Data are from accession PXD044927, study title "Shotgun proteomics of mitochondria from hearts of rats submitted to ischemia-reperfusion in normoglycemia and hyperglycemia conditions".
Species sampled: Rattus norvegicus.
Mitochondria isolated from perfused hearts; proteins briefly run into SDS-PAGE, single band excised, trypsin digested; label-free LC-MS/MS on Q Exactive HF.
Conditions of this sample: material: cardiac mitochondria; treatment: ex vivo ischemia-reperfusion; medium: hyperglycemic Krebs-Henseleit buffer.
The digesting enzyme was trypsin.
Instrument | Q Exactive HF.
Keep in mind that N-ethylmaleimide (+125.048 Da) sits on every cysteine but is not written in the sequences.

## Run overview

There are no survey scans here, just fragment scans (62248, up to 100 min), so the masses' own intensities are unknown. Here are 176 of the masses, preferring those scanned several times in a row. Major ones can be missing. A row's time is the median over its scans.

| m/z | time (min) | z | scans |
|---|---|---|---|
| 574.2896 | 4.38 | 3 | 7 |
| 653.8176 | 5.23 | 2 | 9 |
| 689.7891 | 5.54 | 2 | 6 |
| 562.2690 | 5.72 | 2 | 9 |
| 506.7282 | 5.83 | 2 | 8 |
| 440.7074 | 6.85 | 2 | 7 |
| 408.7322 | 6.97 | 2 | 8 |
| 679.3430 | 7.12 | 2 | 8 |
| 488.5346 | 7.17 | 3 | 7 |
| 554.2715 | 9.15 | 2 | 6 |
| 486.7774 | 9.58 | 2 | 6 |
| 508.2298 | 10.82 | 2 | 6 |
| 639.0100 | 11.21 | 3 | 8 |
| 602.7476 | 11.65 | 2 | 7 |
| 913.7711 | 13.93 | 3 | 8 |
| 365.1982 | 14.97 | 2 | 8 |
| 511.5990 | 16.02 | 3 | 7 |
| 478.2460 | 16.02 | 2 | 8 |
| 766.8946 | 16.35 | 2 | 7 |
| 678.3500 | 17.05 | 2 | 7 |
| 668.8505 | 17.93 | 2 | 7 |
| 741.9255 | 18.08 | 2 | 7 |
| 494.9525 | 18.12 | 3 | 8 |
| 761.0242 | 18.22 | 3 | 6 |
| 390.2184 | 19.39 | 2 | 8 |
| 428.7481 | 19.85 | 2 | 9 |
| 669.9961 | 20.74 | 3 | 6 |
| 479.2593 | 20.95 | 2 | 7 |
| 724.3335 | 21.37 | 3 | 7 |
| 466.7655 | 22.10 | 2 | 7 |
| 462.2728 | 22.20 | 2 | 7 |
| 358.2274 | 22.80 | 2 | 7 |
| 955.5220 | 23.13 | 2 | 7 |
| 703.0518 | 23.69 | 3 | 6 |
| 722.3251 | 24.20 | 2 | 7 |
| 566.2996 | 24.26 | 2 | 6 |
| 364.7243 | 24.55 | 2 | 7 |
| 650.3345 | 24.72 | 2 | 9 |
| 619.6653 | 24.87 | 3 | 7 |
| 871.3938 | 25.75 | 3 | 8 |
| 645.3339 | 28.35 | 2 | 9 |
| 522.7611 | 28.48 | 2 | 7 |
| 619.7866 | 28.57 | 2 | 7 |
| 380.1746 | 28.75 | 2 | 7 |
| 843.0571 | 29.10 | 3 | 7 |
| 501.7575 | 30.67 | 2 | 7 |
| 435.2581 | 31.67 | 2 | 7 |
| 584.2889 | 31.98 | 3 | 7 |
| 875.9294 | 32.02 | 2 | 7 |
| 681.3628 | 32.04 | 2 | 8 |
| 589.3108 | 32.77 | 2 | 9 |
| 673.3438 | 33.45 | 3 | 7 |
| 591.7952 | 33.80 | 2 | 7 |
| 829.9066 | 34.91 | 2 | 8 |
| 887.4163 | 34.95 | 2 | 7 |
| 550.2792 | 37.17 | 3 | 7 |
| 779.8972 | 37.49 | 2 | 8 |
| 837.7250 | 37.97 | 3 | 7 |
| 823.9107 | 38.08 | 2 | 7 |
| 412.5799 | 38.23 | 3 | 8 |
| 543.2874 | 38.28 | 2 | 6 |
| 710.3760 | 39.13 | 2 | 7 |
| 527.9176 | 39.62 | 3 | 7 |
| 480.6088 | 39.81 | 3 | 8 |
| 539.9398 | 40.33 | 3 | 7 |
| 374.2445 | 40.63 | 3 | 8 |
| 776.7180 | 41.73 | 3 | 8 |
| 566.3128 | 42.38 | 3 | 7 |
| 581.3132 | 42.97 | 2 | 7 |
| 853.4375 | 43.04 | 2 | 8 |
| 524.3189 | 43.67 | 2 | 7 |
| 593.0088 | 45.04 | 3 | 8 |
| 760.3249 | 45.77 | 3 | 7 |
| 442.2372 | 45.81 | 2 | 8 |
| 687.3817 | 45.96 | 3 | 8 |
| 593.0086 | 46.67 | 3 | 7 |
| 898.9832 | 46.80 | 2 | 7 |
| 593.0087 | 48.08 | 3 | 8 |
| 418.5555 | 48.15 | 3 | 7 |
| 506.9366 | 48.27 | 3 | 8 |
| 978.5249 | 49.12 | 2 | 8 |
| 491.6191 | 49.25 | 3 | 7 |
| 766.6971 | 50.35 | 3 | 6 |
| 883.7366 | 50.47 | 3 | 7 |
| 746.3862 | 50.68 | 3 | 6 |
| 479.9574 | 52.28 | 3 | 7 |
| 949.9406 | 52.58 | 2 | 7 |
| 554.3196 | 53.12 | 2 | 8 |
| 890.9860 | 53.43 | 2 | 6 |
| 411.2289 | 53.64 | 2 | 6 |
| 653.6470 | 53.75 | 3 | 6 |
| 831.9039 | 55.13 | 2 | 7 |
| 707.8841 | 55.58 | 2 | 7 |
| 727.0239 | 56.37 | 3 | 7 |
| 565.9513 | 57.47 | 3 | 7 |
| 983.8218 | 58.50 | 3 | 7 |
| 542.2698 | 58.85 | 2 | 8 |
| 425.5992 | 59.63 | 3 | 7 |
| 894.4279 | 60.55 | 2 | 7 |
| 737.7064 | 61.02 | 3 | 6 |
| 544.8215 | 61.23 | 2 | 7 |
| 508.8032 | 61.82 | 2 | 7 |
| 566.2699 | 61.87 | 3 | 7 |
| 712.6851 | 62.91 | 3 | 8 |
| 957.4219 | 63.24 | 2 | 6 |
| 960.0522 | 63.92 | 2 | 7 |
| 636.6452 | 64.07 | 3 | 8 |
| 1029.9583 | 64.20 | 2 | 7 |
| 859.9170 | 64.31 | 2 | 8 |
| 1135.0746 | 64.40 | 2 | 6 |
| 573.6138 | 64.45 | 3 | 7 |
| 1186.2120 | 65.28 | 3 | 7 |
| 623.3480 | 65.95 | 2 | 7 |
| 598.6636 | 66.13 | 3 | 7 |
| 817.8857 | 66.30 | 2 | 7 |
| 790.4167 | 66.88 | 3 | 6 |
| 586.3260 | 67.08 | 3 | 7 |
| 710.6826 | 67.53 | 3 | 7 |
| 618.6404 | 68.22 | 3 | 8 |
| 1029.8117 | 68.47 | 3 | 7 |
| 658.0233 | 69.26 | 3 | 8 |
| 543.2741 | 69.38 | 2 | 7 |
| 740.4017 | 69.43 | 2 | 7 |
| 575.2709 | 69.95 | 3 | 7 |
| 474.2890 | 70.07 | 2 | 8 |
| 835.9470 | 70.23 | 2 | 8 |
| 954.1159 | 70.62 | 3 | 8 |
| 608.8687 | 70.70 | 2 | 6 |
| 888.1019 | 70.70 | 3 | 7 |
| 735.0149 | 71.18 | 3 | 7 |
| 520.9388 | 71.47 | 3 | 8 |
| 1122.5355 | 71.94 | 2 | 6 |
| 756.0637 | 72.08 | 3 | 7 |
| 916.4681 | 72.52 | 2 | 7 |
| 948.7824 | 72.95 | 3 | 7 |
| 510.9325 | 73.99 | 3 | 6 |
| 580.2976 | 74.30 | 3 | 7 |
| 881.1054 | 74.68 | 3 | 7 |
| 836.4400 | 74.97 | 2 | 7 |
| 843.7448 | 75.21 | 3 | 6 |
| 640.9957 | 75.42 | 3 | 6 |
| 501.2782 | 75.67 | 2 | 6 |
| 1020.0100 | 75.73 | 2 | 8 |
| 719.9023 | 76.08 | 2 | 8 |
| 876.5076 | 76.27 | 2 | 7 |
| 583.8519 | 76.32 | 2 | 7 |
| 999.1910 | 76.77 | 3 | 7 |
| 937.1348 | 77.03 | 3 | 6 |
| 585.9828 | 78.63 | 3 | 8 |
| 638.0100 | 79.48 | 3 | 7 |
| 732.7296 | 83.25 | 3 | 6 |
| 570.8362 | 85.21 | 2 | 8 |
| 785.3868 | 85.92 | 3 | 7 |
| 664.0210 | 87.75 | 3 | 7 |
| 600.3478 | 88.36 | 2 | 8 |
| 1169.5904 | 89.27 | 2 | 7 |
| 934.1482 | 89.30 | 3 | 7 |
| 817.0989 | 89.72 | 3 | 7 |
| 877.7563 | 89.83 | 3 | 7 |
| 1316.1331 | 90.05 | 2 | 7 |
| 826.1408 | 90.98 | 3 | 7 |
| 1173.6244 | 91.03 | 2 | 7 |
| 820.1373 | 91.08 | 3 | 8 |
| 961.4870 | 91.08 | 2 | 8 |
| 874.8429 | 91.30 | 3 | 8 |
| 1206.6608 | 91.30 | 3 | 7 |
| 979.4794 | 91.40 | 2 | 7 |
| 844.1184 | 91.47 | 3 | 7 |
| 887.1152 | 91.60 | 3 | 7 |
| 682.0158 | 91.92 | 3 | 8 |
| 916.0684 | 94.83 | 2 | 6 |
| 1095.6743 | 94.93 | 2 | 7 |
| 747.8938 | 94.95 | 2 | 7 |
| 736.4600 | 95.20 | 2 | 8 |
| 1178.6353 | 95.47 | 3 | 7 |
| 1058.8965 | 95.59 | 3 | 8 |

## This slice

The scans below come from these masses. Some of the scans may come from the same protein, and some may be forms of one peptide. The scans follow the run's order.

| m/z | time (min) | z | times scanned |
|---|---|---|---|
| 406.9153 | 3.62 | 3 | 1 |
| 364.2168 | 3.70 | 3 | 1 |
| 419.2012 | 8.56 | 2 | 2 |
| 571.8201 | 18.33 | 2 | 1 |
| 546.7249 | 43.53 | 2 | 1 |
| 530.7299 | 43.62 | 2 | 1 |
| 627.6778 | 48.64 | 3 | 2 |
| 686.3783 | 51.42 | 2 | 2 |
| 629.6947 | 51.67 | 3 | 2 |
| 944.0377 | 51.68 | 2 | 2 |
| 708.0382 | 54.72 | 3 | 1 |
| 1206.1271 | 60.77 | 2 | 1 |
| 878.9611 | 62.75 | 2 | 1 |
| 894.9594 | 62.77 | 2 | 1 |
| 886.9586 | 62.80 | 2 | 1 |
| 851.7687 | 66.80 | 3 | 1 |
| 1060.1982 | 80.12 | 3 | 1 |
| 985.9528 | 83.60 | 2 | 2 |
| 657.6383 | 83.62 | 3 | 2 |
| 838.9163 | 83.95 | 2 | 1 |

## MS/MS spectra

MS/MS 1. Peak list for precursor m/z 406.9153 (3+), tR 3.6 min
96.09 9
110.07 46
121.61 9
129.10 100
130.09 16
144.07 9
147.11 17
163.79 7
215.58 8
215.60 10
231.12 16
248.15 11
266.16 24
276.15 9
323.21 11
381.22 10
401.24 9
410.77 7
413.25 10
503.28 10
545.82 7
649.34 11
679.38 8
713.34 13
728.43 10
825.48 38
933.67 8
Ranked matches:
1. KHKPPKVQEK 0.99
Fragment ions:
immonium H: 110.07
y1-H2O: 129.10
y1-NH3: 130.09
y1: 147.11
b2-H2O: 248.15
b2: 266.16
y2: 276.15
internal-KPP: 323.21
parent-NH3^3: 401.24
y7^2: 413.25
y4: 503.28
y9^2: 545.82
y6: 728.43
y7: 825.48

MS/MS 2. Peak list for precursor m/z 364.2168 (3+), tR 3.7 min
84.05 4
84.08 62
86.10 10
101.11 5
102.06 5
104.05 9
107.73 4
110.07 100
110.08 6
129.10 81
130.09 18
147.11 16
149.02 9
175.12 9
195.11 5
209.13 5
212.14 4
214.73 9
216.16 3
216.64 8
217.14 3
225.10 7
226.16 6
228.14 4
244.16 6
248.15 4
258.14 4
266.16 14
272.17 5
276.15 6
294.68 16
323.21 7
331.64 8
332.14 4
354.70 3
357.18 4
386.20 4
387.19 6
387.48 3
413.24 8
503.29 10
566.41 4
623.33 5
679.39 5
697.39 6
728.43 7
Against scan 1, the neutral mass is about 128.10 Da lighter. Recurring here: that scan's y1, y2, y4, y6 and y7^2.
Ranked matches:
1. HKPPKVQEK 0.99
Fragment ions:
immonium E-H2O: 84.05
immonium K-NH3: 84.08
immonium K: 101.11
immonium E: 102.06
immonium H: 110.07
y1-H2O: 129.10
y1-NH3: 130.09
y1: 147.11
internal-PP: 195.11
internal-KP: 226.16
internal-VQ: 228.14
b2-H2O: 248.15
y2-H2O: 258.14
b2: 266.16
y2: 276.15
b5^2: 294.68
internal-KPP: 323.21
internal-VQE: 357.18
y3-H2O: 386.20
y3-NH3: 387.19
y7^2: 413.24
y4: 503.29
y6: 728.43

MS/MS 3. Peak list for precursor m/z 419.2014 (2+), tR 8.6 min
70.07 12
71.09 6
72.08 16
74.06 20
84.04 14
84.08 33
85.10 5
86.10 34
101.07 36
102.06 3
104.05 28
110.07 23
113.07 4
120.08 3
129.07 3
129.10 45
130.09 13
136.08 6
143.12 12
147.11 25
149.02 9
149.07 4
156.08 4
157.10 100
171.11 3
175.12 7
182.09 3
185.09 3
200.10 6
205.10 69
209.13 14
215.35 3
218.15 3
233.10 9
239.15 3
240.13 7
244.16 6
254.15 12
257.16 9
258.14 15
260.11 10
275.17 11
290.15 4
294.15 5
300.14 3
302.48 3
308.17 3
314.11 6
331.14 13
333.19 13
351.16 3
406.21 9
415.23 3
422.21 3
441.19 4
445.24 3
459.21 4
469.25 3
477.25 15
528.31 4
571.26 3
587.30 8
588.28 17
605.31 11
Ranked matches:
1. TMQAMQK 0.99
Fragment ions:
a1: 74.06
immonium Q-NH3: 84.04
immonium K-NH3: 84.08
immonium Q: 101.07
immonium M: 104.05
y1-H2O: 129.10
y1-NH3: 130.09
y1: 147.11
a2: 205.10
b2: 233.10
y2-H2O: 257.16
y2-NH3: 258.14
y2: 275.17
internal-MQA: 331.14
y3: 406.21
internal-QAMQ: 459.21
y4: 477.25
y5-NH3: 588.28
y5: 605.31

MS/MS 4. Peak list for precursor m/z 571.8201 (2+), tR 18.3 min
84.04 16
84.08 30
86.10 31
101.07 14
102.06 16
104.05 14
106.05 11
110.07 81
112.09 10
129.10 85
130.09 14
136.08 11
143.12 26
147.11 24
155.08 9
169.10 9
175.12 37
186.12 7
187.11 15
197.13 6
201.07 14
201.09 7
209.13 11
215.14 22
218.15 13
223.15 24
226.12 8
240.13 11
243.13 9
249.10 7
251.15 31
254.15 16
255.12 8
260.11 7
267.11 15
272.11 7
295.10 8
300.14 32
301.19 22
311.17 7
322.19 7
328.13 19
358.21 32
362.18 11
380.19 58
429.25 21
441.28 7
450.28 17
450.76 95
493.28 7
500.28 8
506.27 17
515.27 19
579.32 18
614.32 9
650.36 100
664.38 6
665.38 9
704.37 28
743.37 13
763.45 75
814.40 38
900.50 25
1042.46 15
Ranked matches:
1. LEHLAEKFR 0.99
Fragment ions:
immonium E-H2O: 84.04
immonium K-NH3: 84.08
immonium L/I: 86.10
immonium E: 102.06
immonium H: 110.07
immonium R-NH3: 112.09
y1: 175.12
internal-AE: 201.09
a2: 215.14
internal-HL-CO: 223.15
b2: 243.13
internal-EH-H2O: 249.10
internal-HL: 251.15
internal-EH: 267.11
y2: 322.19
b3-H2O: 362.18
b3: 380.19
y3: 450.28
y7^2: 450.76
b4: 493.28
y8-H2O^2: 506.27
y8^2: 515.27
y4: 579.32
y5: 650.36
y6: 763.45
y7: 900.50
Likely co-fragmented peptide: VCAENAAGPGK (2+), giving y1 147.11, y3 301.19, b2 328.13, y4 358.21, y5 429.25, y6 500.28, y7 614.32, y8 743.37, y9 814.40, y10 1042.46

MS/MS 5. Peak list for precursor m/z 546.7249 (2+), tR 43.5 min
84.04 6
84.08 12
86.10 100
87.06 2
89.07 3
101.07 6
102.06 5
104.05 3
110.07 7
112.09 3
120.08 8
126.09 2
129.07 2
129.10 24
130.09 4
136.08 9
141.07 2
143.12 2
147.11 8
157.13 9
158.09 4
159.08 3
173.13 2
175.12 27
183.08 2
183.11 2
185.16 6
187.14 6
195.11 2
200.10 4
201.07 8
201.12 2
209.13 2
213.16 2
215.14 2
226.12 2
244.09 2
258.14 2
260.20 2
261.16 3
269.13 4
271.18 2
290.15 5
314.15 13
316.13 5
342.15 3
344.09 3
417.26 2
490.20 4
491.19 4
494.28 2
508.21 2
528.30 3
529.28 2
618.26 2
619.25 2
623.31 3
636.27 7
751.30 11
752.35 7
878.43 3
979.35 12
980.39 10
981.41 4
Ranked matches:
1. ICDQW[Dioxidation]DR 0.90
Fragment ions:
immonium Q-NH3: 84.04
immonium L/I: 86.10
immonium Q: 101.07
immonium R-NH3: 112.09
y1-NH3: 158.09
y1: 175.12
internal-DQ: 244.09
y2: 290.15
a2: 314.15
b2: 342.15
internal-CD: 344.09
y3-H2O: 490.20
y3-NH3: 491.19
y3: 508.21
y4-H2O: 618.26
y4-NH3: 619.25
y4: 636.27
y5: 751.30
y6: 979.35

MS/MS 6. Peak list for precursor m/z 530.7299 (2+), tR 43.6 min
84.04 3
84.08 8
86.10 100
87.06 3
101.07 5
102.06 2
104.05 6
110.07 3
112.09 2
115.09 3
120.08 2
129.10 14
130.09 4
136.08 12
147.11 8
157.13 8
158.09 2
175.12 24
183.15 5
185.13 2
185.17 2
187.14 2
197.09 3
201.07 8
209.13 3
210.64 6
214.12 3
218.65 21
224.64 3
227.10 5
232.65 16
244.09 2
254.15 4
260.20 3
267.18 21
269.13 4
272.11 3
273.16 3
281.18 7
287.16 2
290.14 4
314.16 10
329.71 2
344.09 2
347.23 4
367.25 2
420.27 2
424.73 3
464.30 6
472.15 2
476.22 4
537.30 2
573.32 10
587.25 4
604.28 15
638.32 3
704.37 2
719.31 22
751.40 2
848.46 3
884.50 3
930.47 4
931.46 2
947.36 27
Relative to scan 5, the neutral mass is about 31.99 Da lighter. Recurring here: that scan's y1 and y2. Shifted by that mass: scan 5's y3 to 476.22, y4 to 604.28, y5 to 719.31, y6 to 947.36.
Ranked matches:
1. ICDQWDR 0.99
Fragment ions:
immonium Q-NH3: 84.04
immonium L/I: 86.10
immonium Q: 101.07
immonium R-NH3: 112.09
y1-NH3: 158.09
y1: 175.12
internal-DQ: 244.09
y2: 290.14
a2: 314.16
internal-CD: 344.09
internal-CDQ: 472.15
y3: 476.22
y4-NH3: 587.25
y4: 604.28
y5: 719.31
y6: 947.36
Likely co-fragmented peptide: LPRPPPPEMPESLK (3+), giving y1 147.11, y2 260.20, y3 347.23, b3 367.25, b4 464.30, y5 573.32, y6 704.37, b8 884.50

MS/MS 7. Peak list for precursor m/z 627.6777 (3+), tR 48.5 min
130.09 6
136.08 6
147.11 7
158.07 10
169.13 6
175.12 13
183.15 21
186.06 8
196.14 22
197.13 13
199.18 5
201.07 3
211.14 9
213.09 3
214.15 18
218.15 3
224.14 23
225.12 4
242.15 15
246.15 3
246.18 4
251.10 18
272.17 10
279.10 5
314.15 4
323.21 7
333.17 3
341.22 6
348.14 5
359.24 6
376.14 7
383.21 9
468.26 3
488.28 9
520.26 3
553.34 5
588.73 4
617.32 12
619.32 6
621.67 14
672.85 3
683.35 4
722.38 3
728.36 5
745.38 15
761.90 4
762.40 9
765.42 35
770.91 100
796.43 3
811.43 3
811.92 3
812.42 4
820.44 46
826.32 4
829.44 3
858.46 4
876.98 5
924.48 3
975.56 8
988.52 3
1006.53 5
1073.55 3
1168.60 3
Ranked matches:
1. QLVPVRDQSLQEELAR 0.99
Fragment ions:
internal-VP-CO: 169.13
y1: 175.12
internal-VP: 197.13
a2: 214.15
b2-H2O: 224.14
b2-NH3: 225.12
b2: 242.15
y2: 246.15
b3-H2O: 323.21
b3: 341.22
y3: 359.24
internal-PVRD: 468.26
y4: 488.28
y5: 617.32
parent-H2O^3: 621.67
y11^2: 672.85
internal-PVRDQS: 683.35
y12^2: 722.38
y6-NH3: 728.36
y6: 745.38
b13^2: 761.90
y13-NH3^2: 762.40
y13^2: 770.91
y14-H2O^2: 811.43
y14-NH3^2: 811.92
y14-NH3^2 13C: 812.42
y14^2: 820.44
y7: 858.46
y15^2: 876.98
b9-NH3: 1006.53
y9: 1073.55

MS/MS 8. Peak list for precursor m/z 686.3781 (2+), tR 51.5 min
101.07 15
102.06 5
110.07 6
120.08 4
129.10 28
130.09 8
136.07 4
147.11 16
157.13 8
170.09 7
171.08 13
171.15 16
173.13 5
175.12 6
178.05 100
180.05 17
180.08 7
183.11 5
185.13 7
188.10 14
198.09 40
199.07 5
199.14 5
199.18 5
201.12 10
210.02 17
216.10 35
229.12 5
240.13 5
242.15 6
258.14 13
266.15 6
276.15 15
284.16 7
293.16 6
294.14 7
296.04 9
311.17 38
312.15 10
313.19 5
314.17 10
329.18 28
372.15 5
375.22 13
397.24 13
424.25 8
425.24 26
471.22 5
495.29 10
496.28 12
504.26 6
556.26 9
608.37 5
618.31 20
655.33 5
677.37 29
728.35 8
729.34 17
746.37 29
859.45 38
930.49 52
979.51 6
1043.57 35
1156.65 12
Ranked matches:
1. QSILAIQNEVEK 0.99
Fragment ions:
a1: 101.07
immonium E: 102.06
y1-H2O: 129.10
y1-NH3: 130.09
y1: 147.11
internal-LA-CO: 157.13
internal-SI-CO: 173.13
internal-SI-H2O: 183.11
internal-LA: 185.13
a2: 188.10
b2-H2O: 198.09
b2-NH3: 199.07
internal-SI: 201.12
b2: 216.10
internal-EV: 229.12
internal-IQ: 242.15
y2-H2O: 258.14
y2: 276.15
b3-H2O: 311.17
internal-AIQ: 313.19
b3: 329.18
internal-QNE: 372.15
y3: 375.22
b4-H2O: 424.25
b4-NH3: 425.24
internal-QNEV: 471.22
b5-H2O: 495.29
b5-NH3: 496.28
y4: 504.26
b6-H2O: 608.37
y5: 618.31
parent-H2O^2: 677.37
y6-H2O: 728.35
y6-NH3: 729.34
y6: 746.37
y7: 859.45
y8: 930.49
b9-H2O: 979.51
y9: 1043.57
y10: 1156.65

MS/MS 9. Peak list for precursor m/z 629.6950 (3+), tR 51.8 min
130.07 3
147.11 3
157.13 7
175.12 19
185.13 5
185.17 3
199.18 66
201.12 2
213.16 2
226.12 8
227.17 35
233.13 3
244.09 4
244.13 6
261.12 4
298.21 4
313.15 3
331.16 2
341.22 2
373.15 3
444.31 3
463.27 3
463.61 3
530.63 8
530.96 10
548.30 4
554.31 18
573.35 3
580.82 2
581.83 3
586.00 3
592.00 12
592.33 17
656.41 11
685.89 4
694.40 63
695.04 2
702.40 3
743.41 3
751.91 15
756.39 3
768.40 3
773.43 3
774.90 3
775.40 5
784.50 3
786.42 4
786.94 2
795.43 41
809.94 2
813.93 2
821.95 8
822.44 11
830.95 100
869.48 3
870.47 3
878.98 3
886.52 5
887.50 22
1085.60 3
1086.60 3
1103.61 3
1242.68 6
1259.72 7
Ranked matches:
1. ILASDKPYILAEELRR 0.99
Fragment ions:
internal-LA-CO: 157.13
y1: 175.12
internal-LA: 185.13
a2: 199.18
b2: 227.17
internal-PY-CO: 233.13
internal-DK: 244.13
internal-PY: 261.12
b3: 298.21
internal-SDK-H2O: 313.15
internal-SDK: 331.16
y3: 444.31
y13^3: 530.63
y13^3 13C: 530.96
y14^3: 554.31
y4: 573.35
y9^2: 581.83
y15^3: 592.00
y15^3 13C: 592.33
y11-NH3^2: 685.89
y11^2: 694.40
y12-NH3^2: 743.41
y12^2: 751.91
y6-NH3: 756.39
y6: 773.43
y13-H2O^2: 786.42
y13^2: 795.43
y14-H2O^2: 821.95
y14-NH3^2: 822.44
y14^2: 830.95
y7-NH3: 869.48
b8-H2O: 870.47
y15-NH3^2: 878.98
y15^2: 887.50
y10-NH3: 1242.68

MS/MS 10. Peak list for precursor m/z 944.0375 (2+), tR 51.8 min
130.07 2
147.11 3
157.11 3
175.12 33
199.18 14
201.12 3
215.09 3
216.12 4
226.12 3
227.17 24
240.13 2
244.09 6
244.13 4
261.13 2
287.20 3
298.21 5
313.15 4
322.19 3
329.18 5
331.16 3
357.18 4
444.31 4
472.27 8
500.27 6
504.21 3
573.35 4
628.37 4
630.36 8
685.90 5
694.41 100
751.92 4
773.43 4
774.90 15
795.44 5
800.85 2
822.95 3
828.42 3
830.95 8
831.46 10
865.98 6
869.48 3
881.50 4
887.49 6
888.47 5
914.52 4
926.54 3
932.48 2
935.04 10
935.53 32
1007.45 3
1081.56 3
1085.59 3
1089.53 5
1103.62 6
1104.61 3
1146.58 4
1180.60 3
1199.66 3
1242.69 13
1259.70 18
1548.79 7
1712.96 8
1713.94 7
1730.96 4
The same neutral mass as scan 9, in a different charge state and at about the same time. Recurring here: scan 9's y3, y4, y6, y11^2, y12^2, y13^2, y14^2 and y15^2.
Ranked matches:
1. ILASDKPYILAEELRR 0.99
Fragment ions:
y1-H2O: 157.11
y1: 175.12
a2: 199.18
b2: 227.17
internal-DK: 244.13
b3: 298.21
internal-SDK-H2O: 313.15
internal-SDK: 331.16
y3: 444.31
b5: 500.27
y4: 573.35
b6: 628.37
y10^2: 630.36
y11-NH3^2: 685.90
y11^2: 694.41
y12^2: 751.92
y6: 773.43
y13^2: 795.44
y14^2: 830.95
y14^2 13C: 831.46
y7-NH3: 869.48
y15^2: 887.49
b8: 888.47
parent-H2O^2: 935.04
parent-NH3^2: 935.53
y10-NH3: 1242.69
y10: 1259.70
b15: 1712.96

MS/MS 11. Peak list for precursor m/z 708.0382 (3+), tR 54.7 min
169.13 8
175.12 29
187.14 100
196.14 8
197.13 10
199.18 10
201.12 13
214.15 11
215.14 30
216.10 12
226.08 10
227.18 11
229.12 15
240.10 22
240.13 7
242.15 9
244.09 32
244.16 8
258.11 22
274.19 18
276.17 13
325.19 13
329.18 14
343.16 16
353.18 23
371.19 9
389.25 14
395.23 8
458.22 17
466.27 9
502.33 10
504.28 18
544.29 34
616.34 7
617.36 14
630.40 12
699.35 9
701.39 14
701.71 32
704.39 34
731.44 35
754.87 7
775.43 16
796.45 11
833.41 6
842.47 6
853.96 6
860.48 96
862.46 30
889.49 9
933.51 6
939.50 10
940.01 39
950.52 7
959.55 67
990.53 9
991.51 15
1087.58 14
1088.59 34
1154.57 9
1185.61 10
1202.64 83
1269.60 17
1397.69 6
Ranked matches:
1. EQILLQKDYESASLTEVR 0.99
Fragment ions:
y1: 175.12
b2-H2O: 240.10
b2: 258.11
y2: 274.19
b3-H2O: 353.18
b3: 371.19
b4-H2O: 466.27
y4: 504.28
y5: 617.36
y12^2: 699.35
y6: 704.39
y13-NH3^2: 754.87
y7: 775.43
y8: 862.46
y9: 991.51
y10: 1154.57
y11: 1269.60
y12: 1397.69
Likely co-fragmented peptide: TINEVETQILTR (2+), giving b2 215.14, y2 276.17, b3 329.18, y3 389.25, b4 458.22, y4 502.33, y5 630.40, y6 731.44, y7 860.48, y8 959.55, y9 1088.59, y10 1202.64

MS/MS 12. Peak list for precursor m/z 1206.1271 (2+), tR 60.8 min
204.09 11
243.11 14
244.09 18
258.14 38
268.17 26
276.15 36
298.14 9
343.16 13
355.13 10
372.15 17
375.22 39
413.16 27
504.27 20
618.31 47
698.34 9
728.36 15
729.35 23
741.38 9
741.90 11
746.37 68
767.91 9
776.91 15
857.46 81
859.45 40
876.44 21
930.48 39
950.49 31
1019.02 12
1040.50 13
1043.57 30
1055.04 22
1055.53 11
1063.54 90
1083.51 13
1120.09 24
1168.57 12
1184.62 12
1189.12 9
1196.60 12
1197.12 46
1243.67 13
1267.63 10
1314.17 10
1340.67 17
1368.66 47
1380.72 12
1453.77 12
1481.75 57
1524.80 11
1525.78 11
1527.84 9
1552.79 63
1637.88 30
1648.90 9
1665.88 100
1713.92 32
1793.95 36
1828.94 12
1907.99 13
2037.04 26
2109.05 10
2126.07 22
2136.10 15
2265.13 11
Relative to scan 8, the neutral mass is about 1039.50 Da heavier. Shared peaks include scan 8's y2, y3, y4, y5, y6, y7, y8 and y9. Moved by the same mass: scan 8's b3 to 1368.66 (b13 here).
Ranked matches:
1. ATLPEADGERQSILAIQNEVEK 0.99
Fragment ions:
internal-QN: 243.11
internal-NE: 244.09
y2-H2O: 258.14
b3-H2O: 268.17
y2: 276.15
internal-PEA: 298.14
internal-NEV: 343.16
internal-QNE: 372.15
y3: 375.22
internal-PEAD: 413.16
y4: 504.27
y5: 618.31
b7: 698.34
y6-H2O: 728.36
y6-NH3: 729.35
b14^2: 741.38
y6: 746.37
b15-H2O^2: 767.91
b15^2: 776.91
y15^2: 857.46
y7: 859.45
y8: 930.48
y17^2: 950.49
b19^2: 1019.02
b10: 1040.50
y9: 1043.57
y19-NH3^2: 1055.04
y19^2: 1063.54
y20^2: 1120.09
b11: 1168.57
parent-H2O^2: 1197.12
y11: 1243.67
b13: 1368.66
a14: 1453.77
b14: 1481.75
a15: 1524.80
y13: 1527.84
b15: 1552.79
a16: 1637.88
b16: 1665.88
y15: 1713.92
b17: 1793.95
y16: 1828.94
b18: 1907.99
b19: 2037.04
y19-NH3: 2109.05
y19: 2126.07
b20: 2136.10
b21: 2265.13

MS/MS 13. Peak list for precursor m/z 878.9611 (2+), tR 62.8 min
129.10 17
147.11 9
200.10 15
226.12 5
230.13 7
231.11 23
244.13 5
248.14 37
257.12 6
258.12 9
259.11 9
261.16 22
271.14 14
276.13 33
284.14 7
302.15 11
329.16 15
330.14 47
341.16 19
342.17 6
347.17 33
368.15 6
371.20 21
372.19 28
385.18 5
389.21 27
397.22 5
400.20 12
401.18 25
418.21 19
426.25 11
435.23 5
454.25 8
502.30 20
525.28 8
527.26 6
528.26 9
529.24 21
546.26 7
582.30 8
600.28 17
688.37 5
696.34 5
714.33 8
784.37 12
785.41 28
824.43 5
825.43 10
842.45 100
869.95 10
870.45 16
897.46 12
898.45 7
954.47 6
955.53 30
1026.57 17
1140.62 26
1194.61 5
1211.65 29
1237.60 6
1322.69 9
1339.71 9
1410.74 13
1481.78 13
Ranked matches:
1. QFAAQANAIGPWIQNK 0.99
Fragment ions:
y1-H2O: 129.10
y1: 147.11
internal-AQ: 200.10
y2-NH3: 244.13
a2: 248.14
internal-ANA: 257.12
b2-H2O: 258.12
b2-NH3: 259.11
y2: 261.16
internal-AAQ: 271.14
b2: 276.13
internal-PW: 284.14
b3-H2O: 329.16
b3-NH3: 330.14
internal-GPW: 341.16
b3: 347.17
y3-H2O: 371.20
y3-NH3: 372.19
internal-AQAN: 385.18
y3: 389.21
internal-PWI: 397.22
b4-H2O: 400.20
b4-NH3: 401.18
b4: 418.21
internal-IGPW: 454.25
y4: 502.30
internal-PWIQ: 525.28
b5-H2O: 528.26
b5-NH3: 529.24
b5: 546.26
b6-NH3: 600.28
y5: 688.37
b7-NH3: 714.33
b8-H2O: 784.37
y7-NH3: 825.43
y7: 842.45
parent-H2O^2: 869.95
parent-NH3^2: 870.45
b9-H2O: 897.46
b9-NH3: 898.45
b10-H2O: 954.47
y8: 955.53
y9: 1026.57
y10: 1140.62
y11-NH3: 1194.61
y11: 1211.65
b12-H2O: 1237.60
y12-NH3: 1322.69
y12: 1339.71
y13: 1410.74
y14: 1481.78

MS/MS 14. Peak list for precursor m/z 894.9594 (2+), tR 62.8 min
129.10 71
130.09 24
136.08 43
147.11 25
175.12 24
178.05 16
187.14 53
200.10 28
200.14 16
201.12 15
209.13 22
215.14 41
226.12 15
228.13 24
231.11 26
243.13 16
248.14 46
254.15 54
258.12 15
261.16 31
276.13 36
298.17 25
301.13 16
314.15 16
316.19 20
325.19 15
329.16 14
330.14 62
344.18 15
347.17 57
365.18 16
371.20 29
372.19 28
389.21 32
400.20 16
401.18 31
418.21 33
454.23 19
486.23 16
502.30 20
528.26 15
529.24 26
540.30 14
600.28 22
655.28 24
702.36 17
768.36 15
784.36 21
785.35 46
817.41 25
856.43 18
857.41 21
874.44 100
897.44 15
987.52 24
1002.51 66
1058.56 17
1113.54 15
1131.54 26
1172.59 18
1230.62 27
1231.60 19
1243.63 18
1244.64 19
Compared with scan 13, the neutral mass is about 32.00 Da heavier. Recurring here: that scan's b2, b3, b4, y1, y2, y3 and y4. Moved by the same mass: scan 13's y7 to 874.44, y8 to 987.52, y9 to 1058.56, y10 to 1172.59, y11 to 1243.63.
Ranked matches:
1. QFAAQANAIGPW[Dioxidation]IQNK 0.90
Fragment ions:
y1-H2O: 129.10
y1-NH3: 130.09
y1: 147.11
internal-AQ: 200.10
a2: 248.14
b2-H2O: 258.12
y2: 261.16
b2: 276.13
internal-QAN: 314.15
b3-H2O: 329.16
b3-NH3: 330.14
b3: 347.17
y3-H2O: 371.20
y3-NH3: 372.19
y3: 389.21
b4-H2O: 400.20
b4-NH3: 401.18
b4: 418.21
internal-IGPW[Dioxidation]: 486.23
y4: 502.30
b5-H2O: 528.26
b5-NH3: 529.24
b6-NH3: 600.28
b8-H2O: 784.36
b8-NH3: 785.35
y6: 817.41
y7-NH3: 857.41
y7: 874.44
b9-H2O: 897.44
y8: 987.52
y9: 1058.56
y10: 1172.59
y11: 1243.63
y11 13C: 1244.64

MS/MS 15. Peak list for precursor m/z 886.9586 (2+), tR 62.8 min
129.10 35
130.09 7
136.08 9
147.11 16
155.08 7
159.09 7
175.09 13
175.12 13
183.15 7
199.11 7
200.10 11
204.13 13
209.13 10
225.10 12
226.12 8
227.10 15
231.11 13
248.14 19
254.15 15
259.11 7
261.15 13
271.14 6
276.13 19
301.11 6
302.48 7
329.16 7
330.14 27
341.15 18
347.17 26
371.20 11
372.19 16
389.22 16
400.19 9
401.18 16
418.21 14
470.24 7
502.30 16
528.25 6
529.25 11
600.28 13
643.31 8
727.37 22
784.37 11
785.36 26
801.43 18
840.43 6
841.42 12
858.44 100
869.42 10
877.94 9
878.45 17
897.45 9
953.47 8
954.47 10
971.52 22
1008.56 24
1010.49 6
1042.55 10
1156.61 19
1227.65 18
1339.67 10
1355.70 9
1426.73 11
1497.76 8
Relative to scan 13, the neutral mass is about 16.00 Da heavier. The peaks in common include that scan's b2, b3, b4, y1, y2, y3 and y4. Shifted by that mass: that scan's y7 to 858.44, y8 to 971.52, y9 to 1042.55, y10 to 1156.61, y11 to 1227.65.
Ranked matches:
1. QFAAQANAIGPW[Oxidation]IQNK 0.75
Fragment ions:
y1-H2O: 129.10
y1-NH3: 130.09
y1: 147.11
internal-GP: 155.08
immonium W: 159.09
internal-AQ: 200.10
a2: 248.14
b2-NH3: 259.11
y2: 261.15
internal-AAQ: 271.14
b2: 276.13
b3-H2O: 329.16
b3-NH3: 330.14
b3: 347.17
y3-H2O: 371.20
y3-NH3: 372.19
y3: 389.22
b4-H2O: 400.19
b4-NH3: 401.18
b4: 418.21
internal-IGPW[Oxidation]: 470.24
y4: 502.30
b5-H2O: 528.25
b5-NH3: 529.25
b6-NH3: 600.28
b8-H2O: 784.37
b8-NH3: 785.36
y6: 801.43
y7-NH3: 841.42
y7: 858.44
parent-H2O^2: 877.94
parent-NH3^2: 878.45
b9-H2O: 897.45
b10-H2O: 954.47
y8: 971.52
y9: 1042.55
y10: 1156.61
y11: 1227.65
y12: 1355.70
y13: 1426.73
y14: 1497.76

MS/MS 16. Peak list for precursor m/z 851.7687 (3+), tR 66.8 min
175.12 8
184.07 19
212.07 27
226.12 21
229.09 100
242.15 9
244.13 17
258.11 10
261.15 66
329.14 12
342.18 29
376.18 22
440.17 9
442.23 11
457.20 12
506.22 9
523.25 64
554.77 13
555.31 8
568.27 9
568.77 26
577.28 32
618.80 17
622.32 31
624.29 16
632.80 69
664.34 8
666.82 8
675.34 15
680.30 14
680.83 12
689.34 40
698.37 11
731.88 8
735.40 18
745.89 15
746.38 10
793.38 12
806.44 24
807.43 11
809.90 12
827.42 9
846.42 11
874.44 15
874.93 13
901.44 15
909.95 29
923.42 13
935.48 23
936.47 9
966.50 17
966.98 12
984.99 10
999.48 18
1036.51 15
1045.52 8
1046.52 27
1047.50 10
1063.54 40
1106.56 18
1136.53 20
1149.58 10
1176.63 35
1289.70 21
Ranked matches:
1. NNIDKLEGDHQLIQEALVFDNK 0.99
Fragment ions:
b2-NH3: 212.07
b2: 229.09
internal-QL: 242.15
y2-NH3: 244.13
internal-QE: 258.11
y2: 261.15
internal-QEA: 329.14
b3: 342.18
y3: 376.18
b4-NH3: 440.17
internal-IQEA: 442.23
b4: 457.20
y4-NH3: 506.22
y4: 523.25
b5-NH3: 568.27
b10^2: 568.77
y5: 622.32
b11-NH3^2: 624.29
b11^2: 632.80
b12-NH3^2: 680.83
b12^2: 689.34
b6: 698.37
y6: 735.40
b13^2: 745.89
y7: 806.44
b14^2: 809.90
b7: 827.42
b15^2: 874.44
b16-NH3^2: 901.44
b16^2: 909.95
y8: 935.48
b17^2: 966.50
y17^2: 984.99
b9: 999.48
y9-H2O: 1045.52
y9-NH3: 1046.52
y9: 1063.54
y19^2: 1106.56
b10: 1136.53
y10: 1176.63
y11: 1289.70

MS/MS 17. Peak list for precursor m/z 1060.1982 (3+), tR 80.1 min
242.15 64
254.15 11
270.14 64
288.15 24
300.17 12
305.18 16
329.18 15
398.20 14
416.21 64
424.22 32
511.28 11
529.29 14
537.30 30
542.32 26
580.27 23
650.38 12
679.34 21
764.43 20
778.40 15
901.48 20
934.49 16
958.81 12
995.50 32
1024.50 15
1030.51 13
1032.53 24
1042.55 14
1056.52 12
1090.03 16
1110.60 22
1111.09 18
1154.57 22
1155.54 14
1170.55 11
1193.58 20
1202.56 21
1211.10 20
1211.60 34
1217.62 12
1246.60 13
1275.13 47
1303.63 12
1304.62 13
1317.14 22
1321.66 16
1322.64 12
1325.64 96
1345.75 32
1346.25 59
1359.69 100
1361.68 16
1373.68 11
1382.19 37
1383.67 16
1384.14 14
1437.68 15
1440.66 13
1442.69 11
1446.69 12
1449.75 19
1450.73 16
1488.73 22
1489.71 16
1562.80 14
Ranked matches:
1. SSIQITGALEDQMNQLKQYEHNIINYK 0.99
Fragment ions:
internal-IQ: 242.15
b3-H2O: 270.14
b3: 288.15
internal-SIQ: 329.18
b4-H2O: 398.20
b4: 416.21
y3: 424.22
b5-H2O: 511.28
b5: 529.29
y4: 537.30
y5: 650.38
y6: 764.43
y7: 901.48
y8: 1030.51
y16^2: 1032.53
y17^2: 1090.03
y18^2: 1154.57
y9: 1193.58
y19-NH3^2: 1202.56
y19^2: 1211.10
y19^2 13C: 1211.60
y20^2: 1246.60
y21^2: 1275.13
y10-H2O: 1303.63
y10-NH3: 1304.62
y22-NH3^2: 1317.14
y10: 1321.66
y22^2: 1325.64
y23-NH3^2: 1373.68
y23^2: 1382.19
y24-NH3^2: 1437.68
y11: 1449.75
Likely co-fragmented peptide: GM[Oxidation]SLNLEPDNVGVVVFGNDK (2+), giving y6 679.34, y7 778.40, y9 934.49, y13 1359.69, y14 1488.73

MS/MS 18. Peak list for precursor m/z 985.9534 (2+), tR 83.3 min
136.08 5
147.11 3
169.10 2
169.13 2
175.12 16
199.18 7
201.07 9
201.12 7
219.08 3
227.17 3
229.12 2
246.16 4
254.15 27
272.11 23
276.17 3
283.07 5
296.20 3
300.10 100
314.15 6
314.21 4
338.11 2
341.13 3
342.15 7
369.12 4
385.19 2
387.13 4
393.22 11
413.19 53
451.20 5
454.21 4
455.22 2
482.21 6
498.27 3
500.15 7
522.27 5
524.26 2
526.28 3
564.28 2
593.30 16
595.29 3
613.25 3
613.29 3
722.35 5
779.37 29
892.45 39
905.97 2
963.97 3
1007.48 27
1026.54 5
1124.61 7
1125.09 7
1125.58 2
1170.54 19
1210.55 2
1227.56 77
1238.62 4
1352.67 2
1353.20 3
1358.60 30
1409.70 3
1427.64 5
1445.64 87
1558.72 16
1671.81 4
Ranked matches:
1. ACLISMGYDLGEAEFAR 0.99
Fragment ions:
immonium Y: 136.08
y1: 175.12
internal-LI-CO: 199.18
internal-SM-H2O: 201.07
internal-IS: 201.12
internal-SM: 219.08
internal-LI: 227.17
internal-DL: 229.12
y2: 246.16
a2: 272.11
internal-LIS-H2O: 296.20
b2: 300.10
internal-CL-CO: 314.15
internal-LIS: 314.21
internal-CL: 342.15
a3: 385.19
y3: 393.22
b3: 413.19
y4: 522.27
y5: 593.30
b5-H2O: 595.29
y6: 722.35
y7: 779.37
y8: 892.45
y9: 1007.48
y10: 1170.54
y11-NH3: 1210.55
y11: 1227.56
y12: 1358.60
y13-H2O: 1427.64
y13: 1445.64
y14: 1558.72
y15: 1671.81

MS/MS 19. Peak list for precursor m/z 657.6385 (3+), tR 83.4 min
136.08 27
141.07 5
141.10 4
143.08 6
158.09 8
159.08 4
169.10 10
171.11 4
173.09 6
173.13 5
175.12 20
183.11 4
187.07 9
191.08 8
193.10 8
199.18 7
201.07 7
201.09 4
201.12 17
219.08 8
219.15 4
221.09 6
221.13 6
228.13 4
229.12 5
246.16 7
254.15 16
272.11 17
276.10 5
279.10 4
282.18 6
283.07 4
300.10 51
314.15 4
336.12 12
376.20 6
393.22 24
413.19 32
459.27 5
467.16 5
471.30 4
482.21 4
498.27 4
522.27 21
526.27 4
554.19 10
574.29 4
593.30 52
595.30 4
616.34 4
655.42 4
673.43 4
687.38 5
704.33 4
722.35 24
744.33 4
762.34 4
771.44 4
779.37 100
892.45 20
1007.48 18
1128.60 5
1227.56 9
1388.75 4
The same neutral mass as scan 18, in a different charge state and at about the same time. Recurring here: scan 18's y3, y4, y5, y6, y7, y8, y9 and y11.
Ranked matches:
1. ACLISMGYDLGEAEFAR 0.99
Fragment ions:
immonium Y: 136.08
y1-NH3: 158.09
internal-GE-CO: 159.08
internal-LG: 171.11
internal-EA-CO: 173.09
internal-IS-CO: 173.13
y1: 175.12
internal-IS-H2O: 183.11
internal-GE: 187.07
internal-SM-CO: 191.08
internal-GY-CO: 193.10
internal-SM-H2O: 201.07
internal-EA: 201.09
internal-IS: 201.12
internal-SM: 219.08
internal-GY: 221.09
internal-DL: 229.12
y2: 246.16
a2: 272.11
internal-SMG: 276.10
internal-YD: 279.10
b2: 300.10
internal-GYD: 336.12
y3-NH3: 376.20
y3: 393.22
b3: 413.19
internal-MGYD: 467.16
a4: 498.27
y4: 522.27
b4: 526.27
y5: 593.30
y6: 722.35
y7-NH3: 762.34
y7: 779.37
y8: 892.45
y9: 1007.48
y11: 1227.56

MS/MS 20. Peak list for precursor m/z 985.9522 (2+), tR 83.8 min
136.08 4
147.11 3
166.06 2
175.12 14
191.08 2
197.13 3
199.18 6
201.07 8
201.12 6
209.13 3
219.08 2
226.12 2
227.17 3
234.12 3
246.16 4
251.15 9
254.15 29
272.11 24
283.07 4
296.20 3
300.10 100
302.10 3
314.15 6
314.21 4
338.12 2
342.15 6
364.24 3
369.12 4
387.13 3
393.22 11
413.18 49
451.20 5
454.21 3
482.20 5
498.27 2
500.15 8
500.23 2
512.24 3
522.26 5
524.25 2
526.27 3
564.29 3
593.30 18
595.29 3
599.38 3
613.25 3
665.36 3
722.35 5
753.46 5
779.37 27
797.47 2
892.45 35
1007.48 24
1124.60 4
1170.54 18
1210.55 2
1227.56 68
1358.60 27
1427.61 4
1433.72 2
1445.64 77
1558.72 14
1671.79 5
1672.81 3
The same precursor as scan 18. Recurring here: that scan's y8, y9, y10, y11, y12, y13, y14 and y15.
Ranked matches:
1. ACLISMGYDLGEAEFAR 0.99
Fragment ions:
immonium Y: 136.08
y1: 175.12
internal-SM-CO: 191.08
internal-LI-CO: 199.18
internal-SM-H2O: 201.07
internal-IS: 201.12
internal-SM: 219.08
internal-LI: 227.17
y2: 246.16
a2: 272.11
internal-LIS-H2O: 296.20
b2: 300.10
internal-CL-CO: 314.15
internal-LIS: 314.21
internal-CL: 342.15
y3: 393.22
b3: 413.18
a4: 498.27
y4: 522.26
b4: 526.27
y5: 593.30
b5-H2O: 595.29
y6: 722.35
y7: 779.37
y8: 892.45
y9: 1007.48
y10: 1170.54
y11-NH3: 1210.55
y11: 1227.56
y12: 1358.60
y13: 1445.64
y14: 1558.72
y15: 1671.79

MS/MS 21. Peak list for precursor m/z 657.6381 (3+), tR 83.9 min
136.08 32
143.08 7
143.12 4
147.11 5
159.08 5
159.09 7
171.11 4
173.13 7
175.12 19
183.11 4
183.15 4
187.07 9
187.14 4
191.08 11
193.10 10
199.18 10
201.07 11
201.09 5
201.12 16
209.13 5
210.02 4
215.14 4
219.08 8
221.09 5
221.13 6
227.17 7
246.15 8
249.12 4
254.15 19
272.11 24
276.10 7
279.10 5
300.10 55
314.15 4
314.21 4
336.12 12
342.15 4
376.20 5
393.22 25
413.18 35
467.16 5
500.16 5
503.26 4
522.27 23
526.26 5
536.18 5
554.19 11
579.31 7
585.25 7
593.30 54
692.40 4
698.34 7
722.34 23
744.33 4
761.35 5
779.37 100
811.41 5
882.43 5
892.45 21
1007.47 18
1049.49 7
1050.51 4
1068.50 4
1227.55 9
Same neutral mass as scan 18, in a different charge state. Shared peaks include that scan's y3, y4, y5, y6, y7, y8, y9 and y11.
Ranked matches:
1. ACLISMGYDLGEAEFAR 0.99
Fragment ions:
immonium Y: 136.08
internal-LG-CO: 143.12
internal-GE-CO: 159.08
internal-LG: 171.11
internal-IS-CO: 173.13
y1: 175.12
internal-IS-H2O: 183.11
internal-GE: 187.07
internal-SM-CO: 191.08
internal-GY-CO: 193.10
internal-LI-CO: 199.18
internal-SM-H2O: 201.07
internal-EA: 201.09
internal-IS: 201.12
internal-SM: 219.08
internal-GY: 221.09
internal-LI: 227.17
y2: 246.15
a2: 272.11
internal-SMG: 276.10
internal-YD: 279.10
b2: 300.10
internal-CL-CO: 314.15
internal-LIS: 314.21
internal-GYD: 336.12
internal-CL: 342.15
y3-NH3: 376.20
y3: 393.22
b3: 413.18
internal-MGYD: 467.16
y4: 522.27
b4: 526.26
y5: 593.30
y6: 722.34
b6: 744.33
y7-H2O: 761.35
y7: 779.37
y8: 892.45
y9: 1007.47
y11: 1227.55

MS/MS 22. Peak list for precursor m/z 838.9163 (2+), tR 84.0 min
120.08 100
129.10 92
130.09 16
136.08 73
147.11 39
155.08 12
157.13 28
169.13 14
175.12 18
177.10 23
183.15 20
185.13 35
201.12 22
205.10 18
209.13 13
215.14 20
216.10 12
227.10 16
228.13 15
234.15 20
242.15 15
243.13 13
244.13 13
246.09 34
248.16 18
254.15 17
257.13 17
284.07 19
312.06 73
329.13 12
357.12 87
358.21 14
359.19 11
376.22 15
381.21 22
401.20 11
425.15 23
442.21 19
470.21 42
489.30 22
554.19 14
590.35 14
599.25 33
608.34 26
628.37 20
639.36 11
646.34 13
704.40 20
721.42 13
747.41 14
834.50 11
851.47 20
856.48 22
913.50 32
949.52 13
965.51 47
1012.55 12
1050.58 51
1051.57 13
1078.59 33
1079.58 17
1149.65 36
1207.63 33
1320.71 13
Ranked matches:
1. CQLEINFNTLQTK 0.99
Fragment ions:
immonium F: 120.08
y1-H2O: 129.10
y1-NH3: 130.09
y1: 147.11
y2: 248.16
a2: 329.13
b2: 357.12
y3-H2O: 358.21
y3-NH3: 359.19
y3: 376.22
a3: 442.21
b3: 470.21
y4: 489.30
y5: 590.35
b4: 599.25
y6: 704.40
y7: 851.47
y8: 965.51
y9: 1078.59
y10: 1207.63
y11: 1320.71

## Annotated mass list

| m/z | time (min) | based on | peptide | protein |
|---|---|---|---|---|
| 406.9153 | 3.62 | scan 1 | KHKPPKVQEK | Actn2 |
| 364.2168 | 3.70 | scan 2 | HKPPKVQEK | Actn2 (or a close relative) |
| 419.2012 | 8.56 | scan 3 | TMQAMQK | Actn2 |
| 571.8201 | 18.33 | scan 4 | LEHLAEKFR | Actn2 |
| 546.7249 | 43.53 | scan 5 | ICDQW[Dioxidation]DR | Actn2 |
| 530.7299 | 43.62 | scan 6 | ICDQWDR | Actn2 |
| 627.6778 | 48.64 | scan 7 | QLVPVRDQSLQEELAR | Actn2 |
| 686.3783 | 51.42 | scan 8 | QSILAIQNEVEK | Actn2 |
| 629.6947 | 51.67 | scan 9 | ILASDKPYILAEELRR | Actn2 |
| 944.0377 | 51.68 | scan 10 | ILASDKPYILAEELRR | Actn2 |
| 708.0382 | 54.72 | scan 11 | EQILLQKDYESASLTEVR | Actn2 |
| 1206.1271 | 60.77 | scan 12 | ATLPEADGERQSILAIQNEVEK | Actn2 |
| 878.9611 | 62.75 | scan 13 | QFAAQANAIGPWIQNK | Actn2 |
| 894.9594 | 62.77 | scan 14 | QFAAQANAIGPW[Dioxidation]IQNK | Actn2 |
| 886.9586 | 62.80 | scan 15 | QFAAQANAIGPW[Oxidation]IQNK (uncertain) | Actn2, if the peptide is right |
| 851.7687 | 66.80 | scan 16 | NNIDKLEGDHQLIQEALVFDNK | Actn2 |
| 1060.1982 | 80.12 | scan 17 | SSIQITGALEDQMNQLKQYEHNIINYK | Actn2 |
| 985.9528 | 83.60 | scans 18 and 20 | ACLISMGYDLGEAEFAR | Actn2 |
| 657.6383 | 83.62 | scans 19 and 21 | ACLISMGYDLGEAEFAR | Actn2 |
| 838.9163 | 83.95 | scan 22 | CQLEINFNTLQTK | Actn2 (or a close relative) |

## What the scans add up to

- Scans 1, 2, 3, 4, 5, 6, 7, 8, 9, 10, 11, 12, 13, 14, 16, 17, 18, 19, 20, 21 and 22: 15 peptides of Actinin alpha 2 (Actn2, A0A8I6ARF4). These scans cover residues 386-392, 403-425, 473-481, 495-512, 560-566, 637-658, 690-705, 715-730, 737-785, 854-870 and 911-926 of its 968 residues. 2 of the peptides could also come from a close relative. Scan 15 may belong here too.